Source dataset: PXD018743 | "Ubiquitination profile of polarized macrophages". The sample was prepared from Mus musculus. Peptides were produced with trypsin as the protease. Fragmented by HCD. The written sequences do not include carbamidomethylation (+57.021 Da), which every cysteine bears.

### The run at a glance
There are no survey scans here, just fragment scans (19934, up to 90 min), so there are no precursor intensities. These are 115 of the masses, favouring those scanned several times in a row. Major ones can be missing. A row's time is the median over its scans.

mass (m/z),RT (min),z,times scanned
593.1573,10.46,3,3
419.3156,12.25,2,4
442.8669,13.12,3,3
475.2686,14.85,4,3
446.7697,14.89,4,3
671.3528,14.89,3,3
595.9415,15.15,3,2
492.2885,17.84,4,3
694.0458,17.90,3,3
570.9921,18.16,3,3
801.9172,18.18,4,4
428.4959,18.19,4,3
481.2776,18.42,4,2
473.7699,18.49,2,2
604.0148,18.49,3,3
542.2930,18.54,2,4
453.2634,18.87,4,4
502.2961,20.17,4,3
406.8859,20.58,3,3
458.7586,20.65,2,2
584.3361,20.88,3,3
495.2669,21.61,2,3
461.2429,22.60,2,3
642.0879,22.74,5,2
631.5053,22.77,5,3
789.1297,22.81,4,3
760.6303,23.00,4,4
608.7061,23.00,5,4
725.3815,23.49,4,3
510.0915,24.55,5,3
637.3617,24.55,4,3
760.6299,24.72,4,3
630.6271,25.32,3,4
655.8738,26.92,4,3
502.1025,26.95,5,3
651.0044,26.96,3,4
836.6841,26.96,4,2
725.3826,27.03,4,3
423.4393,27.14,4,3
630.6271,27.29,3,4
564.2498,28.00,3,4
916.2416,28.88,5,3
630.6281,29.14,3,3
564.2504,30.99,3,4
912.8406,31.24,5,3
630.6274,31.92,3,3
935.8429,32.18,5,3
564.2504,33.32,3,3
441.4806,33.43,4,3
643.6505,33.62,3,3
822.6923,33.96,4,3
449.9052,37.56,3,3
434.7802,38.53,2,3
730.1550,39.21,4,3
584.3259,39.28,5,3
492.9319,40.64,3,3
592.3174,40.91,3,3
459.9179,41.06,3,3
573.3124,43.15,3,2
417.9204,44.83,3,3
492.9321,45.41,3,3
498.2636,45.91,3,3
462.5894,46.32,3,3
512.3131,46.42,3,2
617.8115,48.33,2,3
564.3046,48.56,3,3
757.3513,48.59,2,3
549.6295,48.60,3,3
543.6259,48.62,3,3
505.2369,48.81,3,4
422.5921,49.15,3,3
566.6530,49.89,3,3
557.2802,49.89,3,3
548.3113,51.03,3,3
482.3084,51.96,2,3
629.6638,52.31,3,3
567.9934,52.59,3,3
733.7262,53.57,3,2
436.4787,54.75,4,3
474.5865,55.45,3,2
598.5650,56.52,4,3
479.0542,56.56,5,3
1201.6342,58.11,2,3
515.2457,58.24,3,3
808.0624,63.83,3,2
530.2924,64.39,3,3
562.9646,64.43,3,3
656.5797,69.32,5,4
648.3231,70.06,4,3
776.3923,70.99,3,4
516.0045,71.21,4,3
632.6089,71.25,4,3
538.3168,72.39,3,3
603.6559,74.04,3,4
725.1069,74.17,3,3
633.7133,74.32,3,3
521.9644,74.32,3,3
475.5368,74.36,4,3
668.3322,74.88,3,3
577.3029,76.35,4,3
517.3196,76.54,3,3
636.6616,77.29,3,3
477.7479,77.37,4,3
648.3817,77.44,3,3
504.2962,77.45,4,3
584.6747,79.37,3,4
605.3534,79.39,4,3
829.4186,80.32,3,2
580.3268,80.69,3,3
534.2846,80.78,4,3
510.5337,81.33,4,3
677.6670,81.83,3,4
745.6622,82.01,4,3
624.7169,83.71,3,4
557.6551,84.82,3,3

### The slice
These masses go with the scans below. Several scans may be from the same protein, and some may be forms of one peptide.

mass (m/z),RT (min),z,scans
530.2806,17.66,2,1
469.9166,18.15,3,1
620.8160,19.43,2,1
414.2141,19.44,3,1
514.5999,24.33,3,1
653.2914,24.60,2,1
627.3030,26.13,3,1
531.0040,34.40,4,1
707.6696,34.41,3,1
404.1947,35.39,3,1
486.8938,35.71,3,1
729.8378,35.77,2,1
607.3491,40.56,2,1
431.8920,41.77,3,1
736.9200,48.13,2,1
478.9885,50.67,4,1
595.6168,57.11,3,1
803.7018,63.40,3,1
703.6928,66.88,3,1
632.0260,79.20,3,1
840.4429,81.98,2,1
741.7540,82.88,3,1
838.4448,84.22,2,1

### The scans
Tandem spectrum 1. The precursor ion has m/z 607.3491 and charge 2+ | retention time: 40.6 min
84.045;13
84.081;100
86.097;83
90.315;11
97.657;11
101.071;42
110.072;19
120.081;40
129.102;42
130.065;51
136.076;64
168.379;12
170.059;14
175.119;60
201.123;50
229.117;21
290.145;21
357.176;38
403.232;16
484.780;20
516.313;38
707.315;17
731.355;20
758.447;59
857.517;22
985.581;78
Best match: VEQVK[GG]LLDR (0.99)
From: Phosphatidylinositol-3,5-bisphosphate 3-phosphatase MTMR6 (Mtmr6, Q8VE11)
Ion assignments: 84.045 Imm-E-H2O, 86.097 Imm-L/I, 101.071 Imm-Q, 175.119 y1, 201.123 a2, 229.117 b2, 290.145 y2, 357.176 b3, 403.232 y3, 484.780 y7-NH3++, 516.313 y4, 758.447 y5, 857.517 y6, 985.581 y7

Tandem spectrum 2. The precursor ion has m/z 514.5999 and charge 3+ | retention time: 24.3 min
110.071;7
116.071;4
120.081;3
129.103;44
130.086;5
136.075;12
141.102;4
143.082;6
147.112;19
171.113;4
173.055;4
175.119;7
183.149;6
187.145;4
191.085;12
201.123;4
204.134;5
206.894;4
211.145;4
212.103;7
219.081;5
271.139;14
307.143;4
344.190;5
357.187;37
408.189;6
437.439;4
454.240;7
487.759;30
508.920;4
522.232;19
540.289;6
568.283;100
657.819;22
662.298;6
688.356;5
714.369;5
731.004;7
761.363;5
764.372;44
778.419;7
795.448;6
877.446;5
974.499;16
Best match: RAEPNPLK[GG]NTCK (0.99)
From: Disintegrin and metalloproteinase domain-containing protein 17 (Adam17, Q9Z0F8)
Ion assignments: 129.103 y1-H2O, 130.086 y1-NH3, 147.112 y1, 183.149 PL-CO internal, 211.145 PL internal, 212.103 PN internal, 307.143 y2, 357.187 b3, 408.189 y3, 454.240 b4, 487.759 y7++, 508.920 p-NH3+++, 522.232 y4, 540.289 a5, 568.283 b5, 657.819 y10++, 764.372 y5, 778.419 b7, 877.446 y6, 974.499 y7

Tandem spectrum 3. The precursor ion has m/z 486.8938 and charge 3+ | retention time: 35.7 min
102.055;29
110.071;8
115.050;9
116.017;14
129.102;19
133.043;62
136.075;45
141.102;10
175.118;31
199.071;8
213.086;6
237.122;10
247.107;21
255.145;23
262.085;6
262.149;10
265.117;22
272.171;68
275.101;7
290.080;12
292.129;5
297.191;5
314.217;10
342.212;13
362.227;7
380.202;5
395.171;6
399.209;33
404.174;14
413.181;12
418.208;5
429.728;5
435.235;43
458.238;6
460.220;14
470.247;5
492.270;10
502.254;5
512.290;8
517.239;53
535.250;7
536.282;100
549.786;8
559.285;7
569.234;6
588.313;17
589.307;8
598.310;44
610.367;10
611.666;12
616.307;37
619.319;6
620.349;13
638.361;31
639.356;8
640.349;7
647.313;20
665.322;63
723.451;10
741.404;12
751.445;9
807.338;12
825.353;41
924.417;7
Best match: EYK[GG]VCETYPR (0.99)
From: Phosphatidylinositol-3,5-bisphosphate 3-phosphatase MTMR6 (Mtmr6, Q8VE11)
Ion assignments: 102.055 a1, 133.043 Imm-C(cam), 136.075 Imm-Y, 175.118 y1, 255.145 y2-NH3, 262.085 CE-CO internal, 265.117 a2, 272.171 y2, 275.101 b2-H2O, 290.080 CE internal, 314.217 K[GG]V-CO internal, 342.212 K[GG]V internal, 404.174 y6-H2O++, 413.181 y6++, 418.208 y3-NH3, 435.235 y3, 517.239 b3-H2O, 535.250 b3, 536.282 y4, 616.307 b4-H2O, 647.313 y5-H2O, 665.322 y5, 807.338 y6-H2O, 825.353 y6, 924.417 y7

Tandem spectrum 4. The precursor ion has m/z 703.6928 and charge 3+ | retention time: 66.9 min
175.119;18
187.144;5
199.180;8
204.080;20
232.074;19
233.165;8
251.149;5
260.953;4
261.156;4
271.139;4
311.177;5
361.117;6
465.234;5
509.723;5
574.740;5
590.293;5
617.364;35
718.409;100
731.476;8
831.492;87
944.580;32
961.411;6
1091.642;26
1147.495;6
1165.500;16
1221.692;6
Best match: CAEGK[GG]QTEFIITSEILR (0.99)
From: Tuberin (Tsc2, Q61037)
Ion assignments: 175.119 y1, 204.080 a2, 232.074 b2, 361.117 b3, 509.723 b8++, 574.740 b9-NH3++, 617.364 y5, 718.409 y6, 831.492 y7, 944.580 y8, 1091.642 y9, 1147.495 b9-H2O, 1165.500 b9

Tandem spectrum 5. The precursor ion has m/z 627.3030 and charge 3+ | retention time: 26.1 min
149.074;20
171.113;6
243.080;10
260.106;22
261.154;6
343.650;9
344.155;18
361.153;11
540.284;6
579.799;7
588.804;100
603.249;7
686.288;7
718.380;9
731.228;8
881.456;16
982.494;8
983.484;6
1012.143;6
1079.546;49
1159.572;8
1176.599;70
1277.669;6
Best match: MQTNQTPPTYNK[GG]TNK (0.99)
From: V-type proton ATPase 116 kDa subunit a 1 (Atp6v0a1, Q9Z1G4)
Ion assignments: 243.080 b2-NH3, 260.106 b2, 261.154 y2, 344.155 QTN internal, 361.153 b3, 540.284 y8++, 579.799 y9-H2O++, 588.804 y9++, 603.249 b5, 686.288 b6-H2O, 718.380 y5, 881.456 y6, 982.494 y7, 1079.546 y8, 1159.572 y9-NH3, 1176.599 y9

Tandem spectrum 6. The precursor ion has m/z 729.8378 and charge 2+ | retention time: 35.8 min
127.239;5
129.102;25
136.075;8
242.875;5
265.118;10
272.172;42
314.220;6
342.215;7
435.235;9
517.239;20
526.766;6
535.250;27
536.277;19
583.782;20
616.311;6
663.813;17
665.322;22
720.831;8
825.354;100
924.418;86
Same neutral mass as scan 3, at another charge and at about the same time. The peaks in common include scan 3's b3, y2, y3, y4, y5, y6 and y7.
Best match: EYK[GG]VCETYPR (0.99)
From: Phosphatidylinositol-3,5-bisphosphate 3-phosphatase MTMR6 (Mtmr6, Q8VE11)
Ion assignments: 136.075 Imm-Y, 265.118 a2, 272.172 y2, 314.220 K[GG]V-CO internal, 342.215 K[GG]V internal, 435.235 y3, 517.239 b3-H2O, 535.250 b3, 536.277 y4, 583.782 y8++, 616.311 b4-H2O, 665.322 y5, 720.831 p-H2O++, 825.354 y6, 924.418 y7

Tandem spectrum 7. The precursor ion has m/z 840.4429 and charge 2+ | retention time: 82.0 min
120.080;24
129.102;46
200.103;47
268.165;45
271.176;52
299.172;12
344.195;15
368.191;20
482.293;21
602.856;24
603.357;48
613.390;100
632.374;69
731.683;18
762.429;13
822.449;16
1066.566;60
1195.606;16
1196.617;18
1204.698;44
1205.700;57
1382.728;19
Best match: AAGVSVEPFW[Trp->Kynurenin]PGLFAK (0.40) / another sequence or form (0.60)
From: Large ribosomal subunit protein P1 (Rplp1, P47955), if the peptide is right
Ion assignments: 120.080 Imm-F, 129.102 y1-H2O, 200.103 b3, 268.165 PGL internal, 271.176 a4, 299.172 b4, 368.191 b5-H2O, 632.374 y6, 822.449 y7, 1066.566 y9, 1195.606 y10, 1196.617 y10 M+1

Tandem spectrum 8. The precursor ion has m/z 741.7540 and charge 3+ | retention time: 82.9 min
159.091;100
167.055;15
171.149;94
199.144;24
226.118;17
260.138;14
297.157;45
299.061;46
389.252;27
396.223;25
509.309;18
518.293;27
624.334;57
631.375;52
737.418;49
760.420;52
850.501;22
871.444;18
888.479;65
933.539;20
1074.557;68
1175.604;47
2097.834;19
Best match: VVPQAVLDLLTWQELEK[GG]K (0.90)
From: E3 ubiquitin-protein ligase HECTD3 (Hectd3, Q3U487)
Ion assignments: 159.091 Imm-W, 171.149 a2, 199.144 b2, 226.118 PQ internal, 297.157 PQA internal, 389.252 y2, 396.223 VPQA internal, 509.309 PQAVL internal, 518.293 y3, 624.334 PQAVLD internal, 631.375 y4, 760.420 y5, 871.444 y6-NH3, 888.479 y6, 1074.557 y7, 1175.604 y8

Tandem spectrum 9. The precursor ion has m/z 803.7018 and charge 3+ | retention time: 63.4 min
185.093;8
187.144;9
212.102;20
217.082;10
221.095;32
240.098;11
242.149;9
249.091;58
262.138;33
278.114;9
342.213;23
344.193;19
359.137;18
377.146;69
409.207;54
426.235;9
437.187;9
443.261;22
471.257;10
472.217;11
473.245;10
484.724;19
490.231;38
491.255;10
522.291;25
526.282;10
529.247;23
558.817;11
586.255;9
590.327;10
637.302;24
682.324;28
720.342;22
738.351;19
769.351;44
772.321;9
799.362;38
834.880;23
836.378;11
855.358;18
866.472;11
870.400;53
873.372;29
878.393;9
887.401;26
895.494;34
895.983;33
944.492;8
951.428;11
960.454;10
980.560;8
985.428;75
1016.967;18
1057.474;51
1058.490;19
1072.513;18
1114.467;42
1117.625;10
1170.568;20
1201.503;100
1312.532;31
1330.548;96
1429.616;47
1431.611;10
Best match: M[Oxidation]TQLFTK[GG]VESEDTSCLFDK (0.99)
From: Hypoxia-inducible factor 1-alpha (Hif1a, Q61221)
Ion assignments: 185.093 b2-CH4SO, 217.082 ES internal, 221.095 a2, 242.149 QL internal, 249.091 b2, 262.138 y2, 342.213 K[GG]V internal, 344.193 TK[GG] internal, 359.137 b3-H2O, 377.146 b3, 409.207 y3, 426.235 b4-CH4SO, 443.261 TK[GG]V internal, 471.257 K[GG]VE internal, 472.217 b4-H2O, 490.231 b4, 522.291 y4, 590.327 FTK[GG]V internal, 637.302 b5, 682.324 y5, 720.342 b6-H2O, 738.351 b6, 769.351 y6, 836.378 y13++, 870.400 y7, 878.393 y14-NH3++, 951.428 y15-H2O++, 960.454 y15++, 985.428 y8, 1016.967 y16++, 1072.513 y17-NH3++, 1114.467 y9, 1201.503 y10, 1312.532 y11-H2O, 1330.548 y11, 1429.616 y12

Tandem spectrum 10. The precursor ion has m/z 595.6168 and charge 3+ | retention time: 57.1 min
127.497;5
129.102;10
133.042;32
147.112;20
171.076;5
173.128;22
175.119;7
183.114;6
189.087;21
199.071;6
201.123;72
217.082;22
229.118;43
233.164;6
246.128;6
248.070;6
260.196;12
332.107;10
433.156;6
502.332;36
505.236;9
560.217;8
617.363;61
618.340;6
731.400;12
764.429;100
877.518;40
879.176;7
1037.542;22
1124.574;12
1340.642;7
Best match: VESEDTSCLFDK[GG]LK (0.99)
From: Hypoxia-inducible factor 1-alpha (Hif1a, Q61221)
Ion assignments: 129.102 y1-H2O, 133.042 Imm-C(cam), 147.112 y1, 171.076 TS-H2O internal, 189.087 TS internal, 199.071 ES-H2O internal, 201.123 a2, 217.082 ES internal, 229.118 b2, 248.070 SC internal, 260.196 y2, 332.107 SED internal, 433.156 SEDT internal, 502.332 y3, 505.236 FDK[GG] internal, 560.217 b5, 617.363 y4, 764.429 y5, 877.518 y6, 1037.542 y7, 1124.574 y8, 1340.642 y10

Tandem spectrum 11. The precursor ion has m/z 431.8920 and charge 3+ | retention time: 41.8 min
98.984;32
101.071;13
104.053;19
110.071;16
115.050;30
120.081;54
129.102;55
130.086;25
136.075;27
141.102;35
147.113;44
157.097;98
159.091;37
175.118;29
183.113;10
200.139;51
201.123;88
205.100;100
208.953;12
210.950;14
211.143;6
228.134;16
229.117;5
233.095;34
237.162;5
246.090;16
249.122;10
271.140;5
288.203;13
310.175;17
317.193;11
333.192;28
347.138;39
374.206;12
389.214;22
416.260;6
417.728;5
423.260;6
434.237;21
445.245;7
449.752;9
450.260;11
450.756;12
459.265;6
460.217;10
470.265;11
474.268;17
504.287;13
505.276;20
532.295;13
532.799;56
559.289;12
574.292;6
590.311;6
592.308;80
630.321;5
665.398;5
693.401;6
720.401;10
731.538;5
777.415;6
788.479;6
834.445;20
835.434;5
Best match: TMNIK[GG]SATWK (0.99)
From: Hypoxia-inducible factor 1-alpha (Hif1a, Q61221)
Ion assignments: 104.053 Imm-M, 129.102 y1-H2O, 130.086 y1-NH3, 147.113 y1, 159.091 Imm-W, 205.100 a2, 233.095 b2, 333.192 y2, 347.138 b3, 417.728 y6++, 434.237 y3, 460.217 b4, 474.268 y7++, 505.276 y4, 592.308 y5, 834.445 y6

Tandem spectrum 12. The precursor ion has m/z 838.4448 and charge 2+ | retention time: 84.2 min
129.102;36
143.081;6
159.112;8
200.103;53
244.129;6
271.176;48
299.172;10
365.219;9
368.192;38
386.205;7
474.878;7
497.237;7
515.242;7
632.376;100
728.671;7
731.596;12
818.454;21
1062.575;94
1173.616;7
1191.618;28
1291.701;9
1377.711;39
Best match: AAGVSVEPFWPGLFAK (0.99)
From: Large ribosomal subunit protein P1 (Rplp1, P47955)
Ion assignments: 129.102 y1-H2O, 143.081 b2, 200.103 b3, 244.129 GVS internal, 271.176 a4, 299.172 b4, 365.219 y3, 368.192 b5-H2O, 386.205 b5, 632.376 y6, 818.454 y7, 1062.575 y9, 1173.616 y10-H2O, 1191.618 y10, 1377.711 y12

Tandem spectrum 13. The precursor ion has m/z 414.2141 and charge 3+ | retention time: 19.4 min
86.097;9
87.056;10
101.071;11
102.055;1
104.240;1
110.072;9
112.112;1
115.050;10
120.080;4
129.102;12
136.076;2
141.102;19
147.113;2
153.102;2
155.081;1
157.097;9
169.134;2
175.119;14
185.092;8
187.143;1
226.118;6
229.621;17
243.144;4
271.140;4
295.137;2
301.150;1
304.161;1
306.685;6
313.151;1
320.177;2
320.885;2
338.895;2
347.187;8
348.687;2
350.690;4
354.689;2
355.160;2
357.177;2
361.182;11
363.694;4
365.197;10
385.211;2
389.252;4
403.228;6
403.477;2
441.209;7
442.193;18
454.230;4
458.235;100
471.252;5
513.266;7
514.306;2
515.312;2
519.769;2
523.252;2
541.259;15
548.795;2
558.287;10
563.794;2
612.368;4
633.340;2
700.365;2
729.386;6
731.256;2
Best match: SPQEVK[GG]PGER (0.99)
From: Disintegrin and metalloproteinase domain-containing protein 17 (Adam17, Q9Z0F8)
Ion assignments: 101.071 Imm-Q, 102.055 Imm-E, 155.081 PG internal, 157.097 a2, 175.119 y1, 185.092 b2, 226.118 PQ internal, 229.621 y4++, 295.137 b3-H2O, 304.161 y2, 313.151 b3, 350.690 y5++, 355.160 PQE internal, 357.177 QEV internal, 361.182 y3, 441.209 y4-NH3, 442.193 b4, 454.230 PQEV internal, 458.235 y4, 471.252 EVK[GG] internal, 513.266 a5, 519.769 y8-H2O++, 523.252 b5-H2O, 541.259 b5, 700.365 y5

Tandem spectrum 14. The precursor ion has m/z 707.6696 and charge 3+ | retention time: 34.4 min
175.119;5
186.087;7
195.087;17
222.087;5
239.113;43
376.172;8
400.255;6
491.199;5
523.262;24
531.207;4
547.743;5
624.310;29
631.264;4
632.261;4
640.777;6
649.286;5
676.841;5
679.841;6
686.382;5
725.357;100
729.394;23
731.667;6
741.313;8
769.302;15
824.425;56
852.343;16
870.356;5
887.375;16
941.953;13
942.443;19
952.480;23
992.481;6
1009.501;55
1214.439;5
Best match: THHDMFTK[GG]GQVTTGQYR (0.99)
From: Hypoxia-inducible factor 1-alpha (Hif1a, Q61221)
Ion assignments: 175.119 y1, 186.087 GQ internal, 239.113 b2, 376.172 b3, 491.199 b4, 523.262 y4, 547.743 b8-H2O++, 624.310 y5, 640.777 b10-NH3++, 649.286 b10++, 676.841 y11++, 725.357 y6, 741.313 a6, 769.302 b6, 824.425 y7, 852.343 b7-H2O, 870.356 b7, 941.953 y15++, 952.480 y8, 992.481 y9-NH3, 1009.501 y9

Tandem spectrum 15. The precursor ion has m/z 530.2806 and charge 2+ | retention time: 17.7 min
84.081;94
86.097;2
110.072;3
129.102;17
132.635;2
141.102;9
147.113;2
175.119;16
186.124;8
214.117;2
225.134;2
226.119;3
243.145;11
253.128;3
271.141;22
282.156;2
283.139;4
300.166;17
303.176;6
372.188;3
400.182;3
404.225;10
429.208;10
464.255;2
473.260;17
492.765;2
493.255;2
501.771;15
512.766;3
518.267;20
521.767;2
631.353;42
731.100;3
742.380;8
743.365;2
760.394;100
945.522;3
Best match: GK[GG]ELNTQR (0.99)
From: Hypoxia-inducible factor 1-alpha (Hif1a, Q61221)
Ion assignments: 86.097 Imm-L/I, 175.119 y1, 282.156 b2-H2O, 283.139 b2-NH3, 300.166 b2, 303.176 y2, 372.188 y6-NH3++, 404.225 y3, 429.208 b3, 492.765 y7-H2O++, 493.255 y7-NH3++, 501.771 y7++, 518.267 y4, 521.767 p-NH3++, 631.353 y5, 742.380 y6-H2O, 743.365 y6-NH3, 760.394 y6

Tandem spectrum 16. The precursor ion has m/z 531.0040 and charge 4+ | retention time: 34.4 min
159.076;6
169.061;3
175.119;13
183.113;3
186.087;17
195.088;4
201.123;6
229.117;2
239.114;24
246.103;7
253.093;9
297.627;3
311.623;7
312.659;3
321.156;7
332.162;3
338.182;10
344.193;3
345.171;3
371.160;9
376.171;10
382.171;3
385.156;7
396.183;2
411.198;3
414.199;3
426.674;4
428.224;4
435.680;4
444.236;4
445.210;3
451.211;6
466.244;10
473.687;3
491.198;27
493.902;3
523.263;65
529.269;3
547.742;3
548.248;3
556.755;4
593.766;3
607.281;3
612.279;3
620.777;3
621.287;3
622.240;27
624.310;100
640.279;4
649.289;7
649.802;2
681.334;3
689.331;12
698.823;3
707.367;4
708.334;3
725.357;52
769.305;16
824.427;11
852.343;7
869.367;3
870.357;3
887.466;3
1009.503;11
The same neutral mass as scan 14, at another charge and at about the same time. The peaks in common include that scan's b7, b10++, y1, y4, y5, y6, y7 and y9.
Best match: THHDMFTK[GG]GQVTTGQYR (0.99)
From: Hypoxia-inducible factor 1-alpha (Hif1a, Q61221)
Ion assignments: 159.076 TG internal, 175.119 y1, 183.113 VT-H2O internal, 186.087 GQ internal, 201.123 VT internal, 239.114 b2, 246.103 b4++, 253.093 HD internal, 311.623 b5++, 312.659 y5++, 321.156 y2-NH3, 338.182 y2, 344.193 TK[GG] internal, 376.171 b3, 385.156 b6++, 426.674 b7-H2O++, 428.224 K[GG]GQ internal, 435.680 b7++, 466.244 y3, 491.198 b4, 523.263 y4, 529.269 TK[GG]GQ internal, 547.742 b8-H2O++, 548.248 b8-H2O++ M+1, 556.755 b8++, 607.281 y5-NH3, 622.240 b5, 624.310 y5, 640.279 b10-H2O++, 649.289 b10++, 698.823 b11++, 708.334 y6-NH3, 725.357 y6, 769.305 b6, 824.427 y7, 852.343 b7-H2O, 870.357 b7, 1009.503 y9

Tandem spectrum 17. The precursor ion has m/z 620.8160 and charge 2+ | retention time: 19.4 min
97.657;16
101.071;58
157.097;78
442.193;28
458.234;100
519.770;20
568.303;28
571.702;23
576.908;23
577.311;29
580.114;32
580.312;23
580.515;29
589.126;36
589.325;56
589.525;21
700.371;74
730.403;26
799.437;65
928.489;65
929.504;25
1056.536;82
Same neutral mass as scan 13, in a different charge state and at about the same time. Recurring here: scan 13's b4, y4 and y5.
Best match: SPQEVK[GG]PGER (0.99)
From: Disintegrin and metalloproteinase domain-containing protein 17 (Adam17, Q9Z0F8)
Ion assignments: 101.071 Imm-Q, 157.097 a2, 442.193 b4, 458.234 y4, 519.770 y8-H2O++, 568.303 y9-H2O++, 577.311 y9++, 700.371 y5, 799.437 y6, 928.489 y7, 1056.536 y8

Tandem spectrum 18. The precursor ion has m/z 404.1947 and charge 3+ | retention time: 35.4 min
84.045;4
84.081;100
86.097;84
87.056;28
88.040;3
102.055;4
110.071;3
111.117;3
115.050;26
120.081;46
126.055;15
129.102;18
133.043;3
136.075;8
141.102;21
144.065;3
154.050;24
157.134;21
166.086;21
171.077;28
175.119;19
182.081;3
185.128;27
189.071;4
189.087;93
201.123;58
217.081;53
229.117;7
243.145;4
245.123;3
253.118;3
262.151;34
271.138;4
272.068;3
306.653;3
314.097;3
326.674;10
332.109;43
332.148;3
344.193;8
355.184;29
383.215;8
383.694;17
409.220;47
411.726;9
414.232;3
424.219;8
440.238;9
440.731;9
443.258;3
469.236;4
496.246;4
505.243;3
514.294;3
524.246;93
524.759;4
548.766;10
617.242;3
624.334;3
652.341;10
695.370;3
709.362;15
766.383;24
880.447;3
Best match: SEDIK[GG]DFSR (0.99)
From: Disintegrin and metalloproteinase domain-containing protein 17 (Adam17, Q9Z0F8)
Ion assignments: 84.045 Imm-E-H2O, 86.097 Imm-L/I, 88.040 Imm-D, 102.055 Imm-E, 120.081 Imm-F, 175.119 y1, 189.087 a2, 201.123 DI-CO internal, 217.081 b2, 229.117 DI internal, 245.123 y2-NH3, 262.151 y2, 314.097 b3-H2O, 332.109 b3, 383.694 y5++, 409.220 y3, 440.238 y6++, 505.243 K[GG]DF internal, 524.246 y4, 766.383 y5

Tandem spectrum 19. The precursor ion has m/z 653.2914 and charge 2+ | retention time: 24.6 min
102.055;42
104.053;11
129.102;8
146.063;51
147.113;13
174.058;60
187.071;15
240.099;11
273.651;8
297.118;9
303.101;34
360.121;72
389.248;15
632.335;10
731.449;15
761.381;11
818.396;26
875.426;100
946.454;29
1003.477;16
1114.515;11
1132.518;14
Best match: [Acetyl]-MEGAGGENEK[GG]K (0.99)
From: Hypoxia-inducible factor 1-alpha (Hif1a, Q61221)
Ion assignments: 102.055 Imm-E, 104.053 Imm-M, 129.102 y1-H2O, 146.063 a1, 147.113 y1, 174.058 b1, 187.071 EG internal, 303.101 b2, 360.121 b3, 389.248 y2, 632.335 y4, 761.381 y5, 818.396 y6, 875.426 y7, 946.454 y8, 1003.477 y9, 1114.515 y10-H2O, 1132.518 y10

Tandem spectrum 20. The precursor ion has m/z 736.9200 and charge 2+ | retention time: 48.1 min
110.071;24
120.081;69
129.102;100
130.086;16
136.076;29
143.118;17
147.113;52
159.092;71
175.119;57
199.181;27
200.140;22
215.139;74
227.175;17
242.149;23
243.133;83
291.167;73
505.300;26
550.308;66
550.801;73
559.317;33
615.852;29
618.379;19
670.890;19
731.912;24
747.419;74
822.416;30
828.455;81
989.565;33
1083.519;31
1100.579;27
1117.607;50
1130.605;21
Best match: ELIQK[GG]ELTIGSK (0.99)
From: Protein S100-A6 (S100a6, P14069)
Ion assignments: 129.102 y1-H2O, 130.086 y1-NH3, 147.113 y1, 199.181 LI-CO internal, 215.139 a2, 227.175 LI internal, 242.149 IQ internal, 243.133 b2, 291.167 y3, 505.300 y5, 550.308 y9-H2O++, 550.801 y9-NH3++, 559.317 y9++, 615.852 y10++, 618.379 y6, 747.419 y7, 989.565 y8, 1100.579 y9-NH3, 1117.607 y9

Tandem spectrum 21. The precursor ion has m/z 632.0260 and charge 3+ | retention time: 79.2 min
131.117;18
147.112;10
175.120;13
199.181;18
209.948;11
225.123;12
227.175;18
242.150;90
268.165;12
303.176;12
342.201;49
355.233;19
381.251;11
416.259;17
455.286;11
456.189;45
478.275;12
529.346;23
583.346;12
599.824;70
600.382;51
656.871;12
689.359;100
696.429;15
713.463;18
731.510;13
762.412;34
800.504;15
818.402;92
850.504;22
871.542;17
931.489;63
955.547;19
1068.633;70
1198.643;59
Best match: IQLLDLPGIIEGAK[GG]DGK (0.95)
From: Developmentally-regulated GTP-binding protein 1 (Drg1, P32233)
Ion assignments: 147.112 y1, 199.181 LL-CO internal, 225.123 b2-NH3, 227.175 LL internal, 242.150 b2, 268.165 LPG internal, 342.201 LLD internal, 355.233 b3, 381.251 LPGI internal, 455.286 LLDL internal, 583.346 b5, 599.824 y11++, 689.359 y6, 696.429 b6, 818.402 y7, 850.504 b8, 931.489 y8, 1198.643 y11
Likely interfering peptide: IGLIHGHQVIPWGDMASLALLQR [z=4] - 175.120 y1, 303.176 y2, 416.259 y3, 529.346 y4, 600.382 y5, 713.463 y6, 800.504 y7, 871.542 y8, 955.547 b9, 1068.633 b10

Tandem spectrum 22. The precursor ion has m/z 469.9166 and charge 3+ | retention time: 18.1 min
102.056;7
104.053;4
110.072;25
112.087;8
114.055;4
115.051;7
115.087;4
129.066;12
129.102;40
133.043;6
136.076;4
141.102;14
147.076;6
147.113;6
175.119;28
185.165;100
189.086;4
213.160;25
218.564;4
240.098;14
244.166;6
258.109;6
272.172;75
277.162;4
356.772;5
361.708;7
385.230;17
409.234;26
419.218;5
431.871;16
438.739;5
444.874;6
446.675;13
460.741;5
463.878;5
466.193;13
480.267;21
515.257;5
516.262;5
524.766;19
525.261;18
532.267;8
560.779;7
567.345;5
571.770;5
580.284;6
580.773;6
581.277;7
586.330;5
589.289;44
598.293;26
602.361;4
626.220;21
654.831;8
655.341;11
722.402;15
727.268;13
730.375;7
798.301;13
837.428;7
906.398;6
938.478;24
Best match: VIEQTDK[GG]AHPR (0.99)
From: Hypoxia-inducible factor 1-alpha (Hif1a, Q61221)
Ion assignments: 102.056 Imm-E, 110.072 Imm-H, 112.087 Imm-R-NH3, 175.119 y1, 185.165 a2, 213.160 b2, 240.098 EQ-H2O internal, 258.109 EQ internal, 272.172 y2, 361.708 y5++, 409.234 y3, 419.218 y6++, 460.741 y7-H2O++, 480.267 y4, 524.766 y8-H2O++, 525.261 y8-NH3++, 589.289 y9-H2O++, 598.293 y9++, 654.831 y10++, 722.402 y5, 837.428 y6, 938.478 y7

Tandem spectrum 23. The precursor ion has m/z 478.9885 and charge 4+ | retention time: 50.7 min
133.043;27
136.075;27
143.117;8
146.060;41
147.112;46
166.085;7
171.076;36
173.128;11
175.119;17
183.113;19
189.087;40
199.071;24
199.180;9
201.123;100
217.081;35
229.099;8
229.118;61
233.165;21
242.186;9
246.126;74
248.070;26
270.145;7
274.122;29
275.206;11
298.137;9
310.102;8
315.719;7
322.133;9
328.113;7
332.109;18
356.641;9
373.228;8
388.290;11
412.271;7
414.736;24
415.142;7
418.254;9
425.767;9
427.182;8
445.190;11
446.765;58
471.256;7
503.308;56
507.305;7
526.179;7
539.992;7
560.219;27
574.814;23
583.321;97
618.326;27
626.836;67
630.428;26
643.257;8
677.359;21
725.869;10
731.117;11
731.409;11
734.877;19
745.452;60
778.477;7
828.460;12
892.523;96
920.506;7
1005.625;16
Against scan 10, this peptide measures about 128.10 Da heavier. Recurring here: scan 10's b2, b5 and y1. Moved by the same mass: that scan's y2 to 388.290 (y3 here), y3 to 630.428 (y4 here), y4 to 745.452 (y5 here), y5 to 892.523 (y6 here).
Best match: VESEDTSCLFDK[GG]LKK (0.98)
From: Hypoxia-inducible factor 1-alpha (Hif1a, Q61221)
Ion assignments: 133.043 Imm-C(cam), 147.112 y1, 171.076 TS-H2O internal, 189.087 TS internal, 199.071 ES-H2O internal, 201.123 a2, 217.081 ES internal, 229.118 b2, 242.186 LK internal, 246.126 CL-CO internal, 248.070 SC internal, 274.122 CL internal, 275.206 y2, 298.137 b3-H2O, 315.719 y4++, 332.109 SED internal, 373.228 y5++, 388.290 y3, 427.182 b4-H2O, 445.190 b4, 446.765 y6++, 471.256 DK[GG]L internal, 503.308 y7++, 560.219 b5, 574.814 y8-NH3++, 583.321 y8++, 618.326 y9-NH3++, 626.836 y9++, 630.428 y4, 643.257 b6-H2O, 677.359 y10++, 725.869 y11-H2O++, 734.877 y11++, 745.452 y5, 892.523 y6

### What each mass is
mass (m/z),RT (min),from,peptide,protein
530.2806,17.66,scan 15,GK[GG]ELNTQR,Hif1a
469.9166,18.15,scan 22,VIEQTDK[GG]AHPR,Hif1a
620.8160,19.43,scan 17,SPQEVK[GG]PGER,Adam17
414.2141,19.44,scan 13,SPQEVK[GG]PGER,Adam17
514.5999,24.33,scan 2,RAEPNPLK[GG]NTCK,Adam17
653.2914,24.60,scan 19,[Acetyl]-MEGAGGENEK[GG]K,Hif1a
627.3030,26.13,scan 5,MQTNQTPPTYNK[GG]TNK,Atp6v0a1
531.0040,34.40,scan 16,THHDMFTK[GG]GQVTTGQYR,Hif1a
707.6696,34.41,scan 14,THHDMFTK[GG]GQVTTGQYR,Hif1a
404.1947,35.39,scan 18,SEDIK[GG]DFSR,Adam17
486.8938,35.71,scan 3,EYK[GG]VCETYPR,Mtmr6
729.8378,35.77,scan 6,EYK[GG]VCETYPR,Mtmr6
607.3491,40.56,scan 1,VEQVK[GG]LLDR,Mtmr6
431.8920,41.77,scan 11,TMNIK[GG]SATWK,Hif1a
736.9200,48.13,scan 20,ELIQK[GG]ELTIGSK,S100a6
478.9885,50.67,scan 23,VESEDTSCLFDK[GG]LKK,Hif1a
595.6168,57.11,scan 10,VESEDTSCLFDK[GG]LK,Hif1a
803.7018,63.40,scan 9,M[Oxidation]TQLFTK[GG]VESEDTSCLFDK,Hif1a
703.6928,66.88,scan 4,CAEGK[GG]QTEFIITSEILR,Tsc2
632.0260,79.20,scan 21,IQLLDLPGIIEGAK[GG]DGK,Drg1
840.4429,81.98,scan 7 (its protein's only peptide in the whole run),AAGVSVEPFW[Trp->Kynurenin]PGLFAK (only a guess),"Rplp1, if the peptide is right (rests on one peptide)"
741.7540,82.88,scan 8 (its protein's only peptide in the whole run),VVPQAVLDLLTWQELEK[GG]K,Hectd3 (rests on one peptide)
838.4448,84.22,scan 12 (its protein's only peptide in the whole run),AAGVSVEPFWPGLFAK,Rplp1 (rests on one peptide)

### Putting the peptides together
- Scans 1, 3 and 6: 2 peptides of Phosphatidylinositol-3,5-bisphosphate 3-phosphatase MTMR6 (Mtmr6, Q8VE11). These scans cover residues 9-17 and 152-161 of its 617 residues.
- Scans 2, 13, 17 and 18: 3 peptides of Disintegrin and metalloproteinase domain-containing protein 17 (Adam17, Q9Z0F8). These scans cover residues 169-177, 215-226 and 287-296 of its 827 residues.
- Scans 9, 10, 11, 14, 15, 16, 19, 22 and 23: 8 peptides of Hypoxia-inducible factor 1-alpha (Hif1a, Q61221). These scans cover residues 1-11, 158-165, 181-190, 290-306, 371-392 and 687-697 of its 836 residues.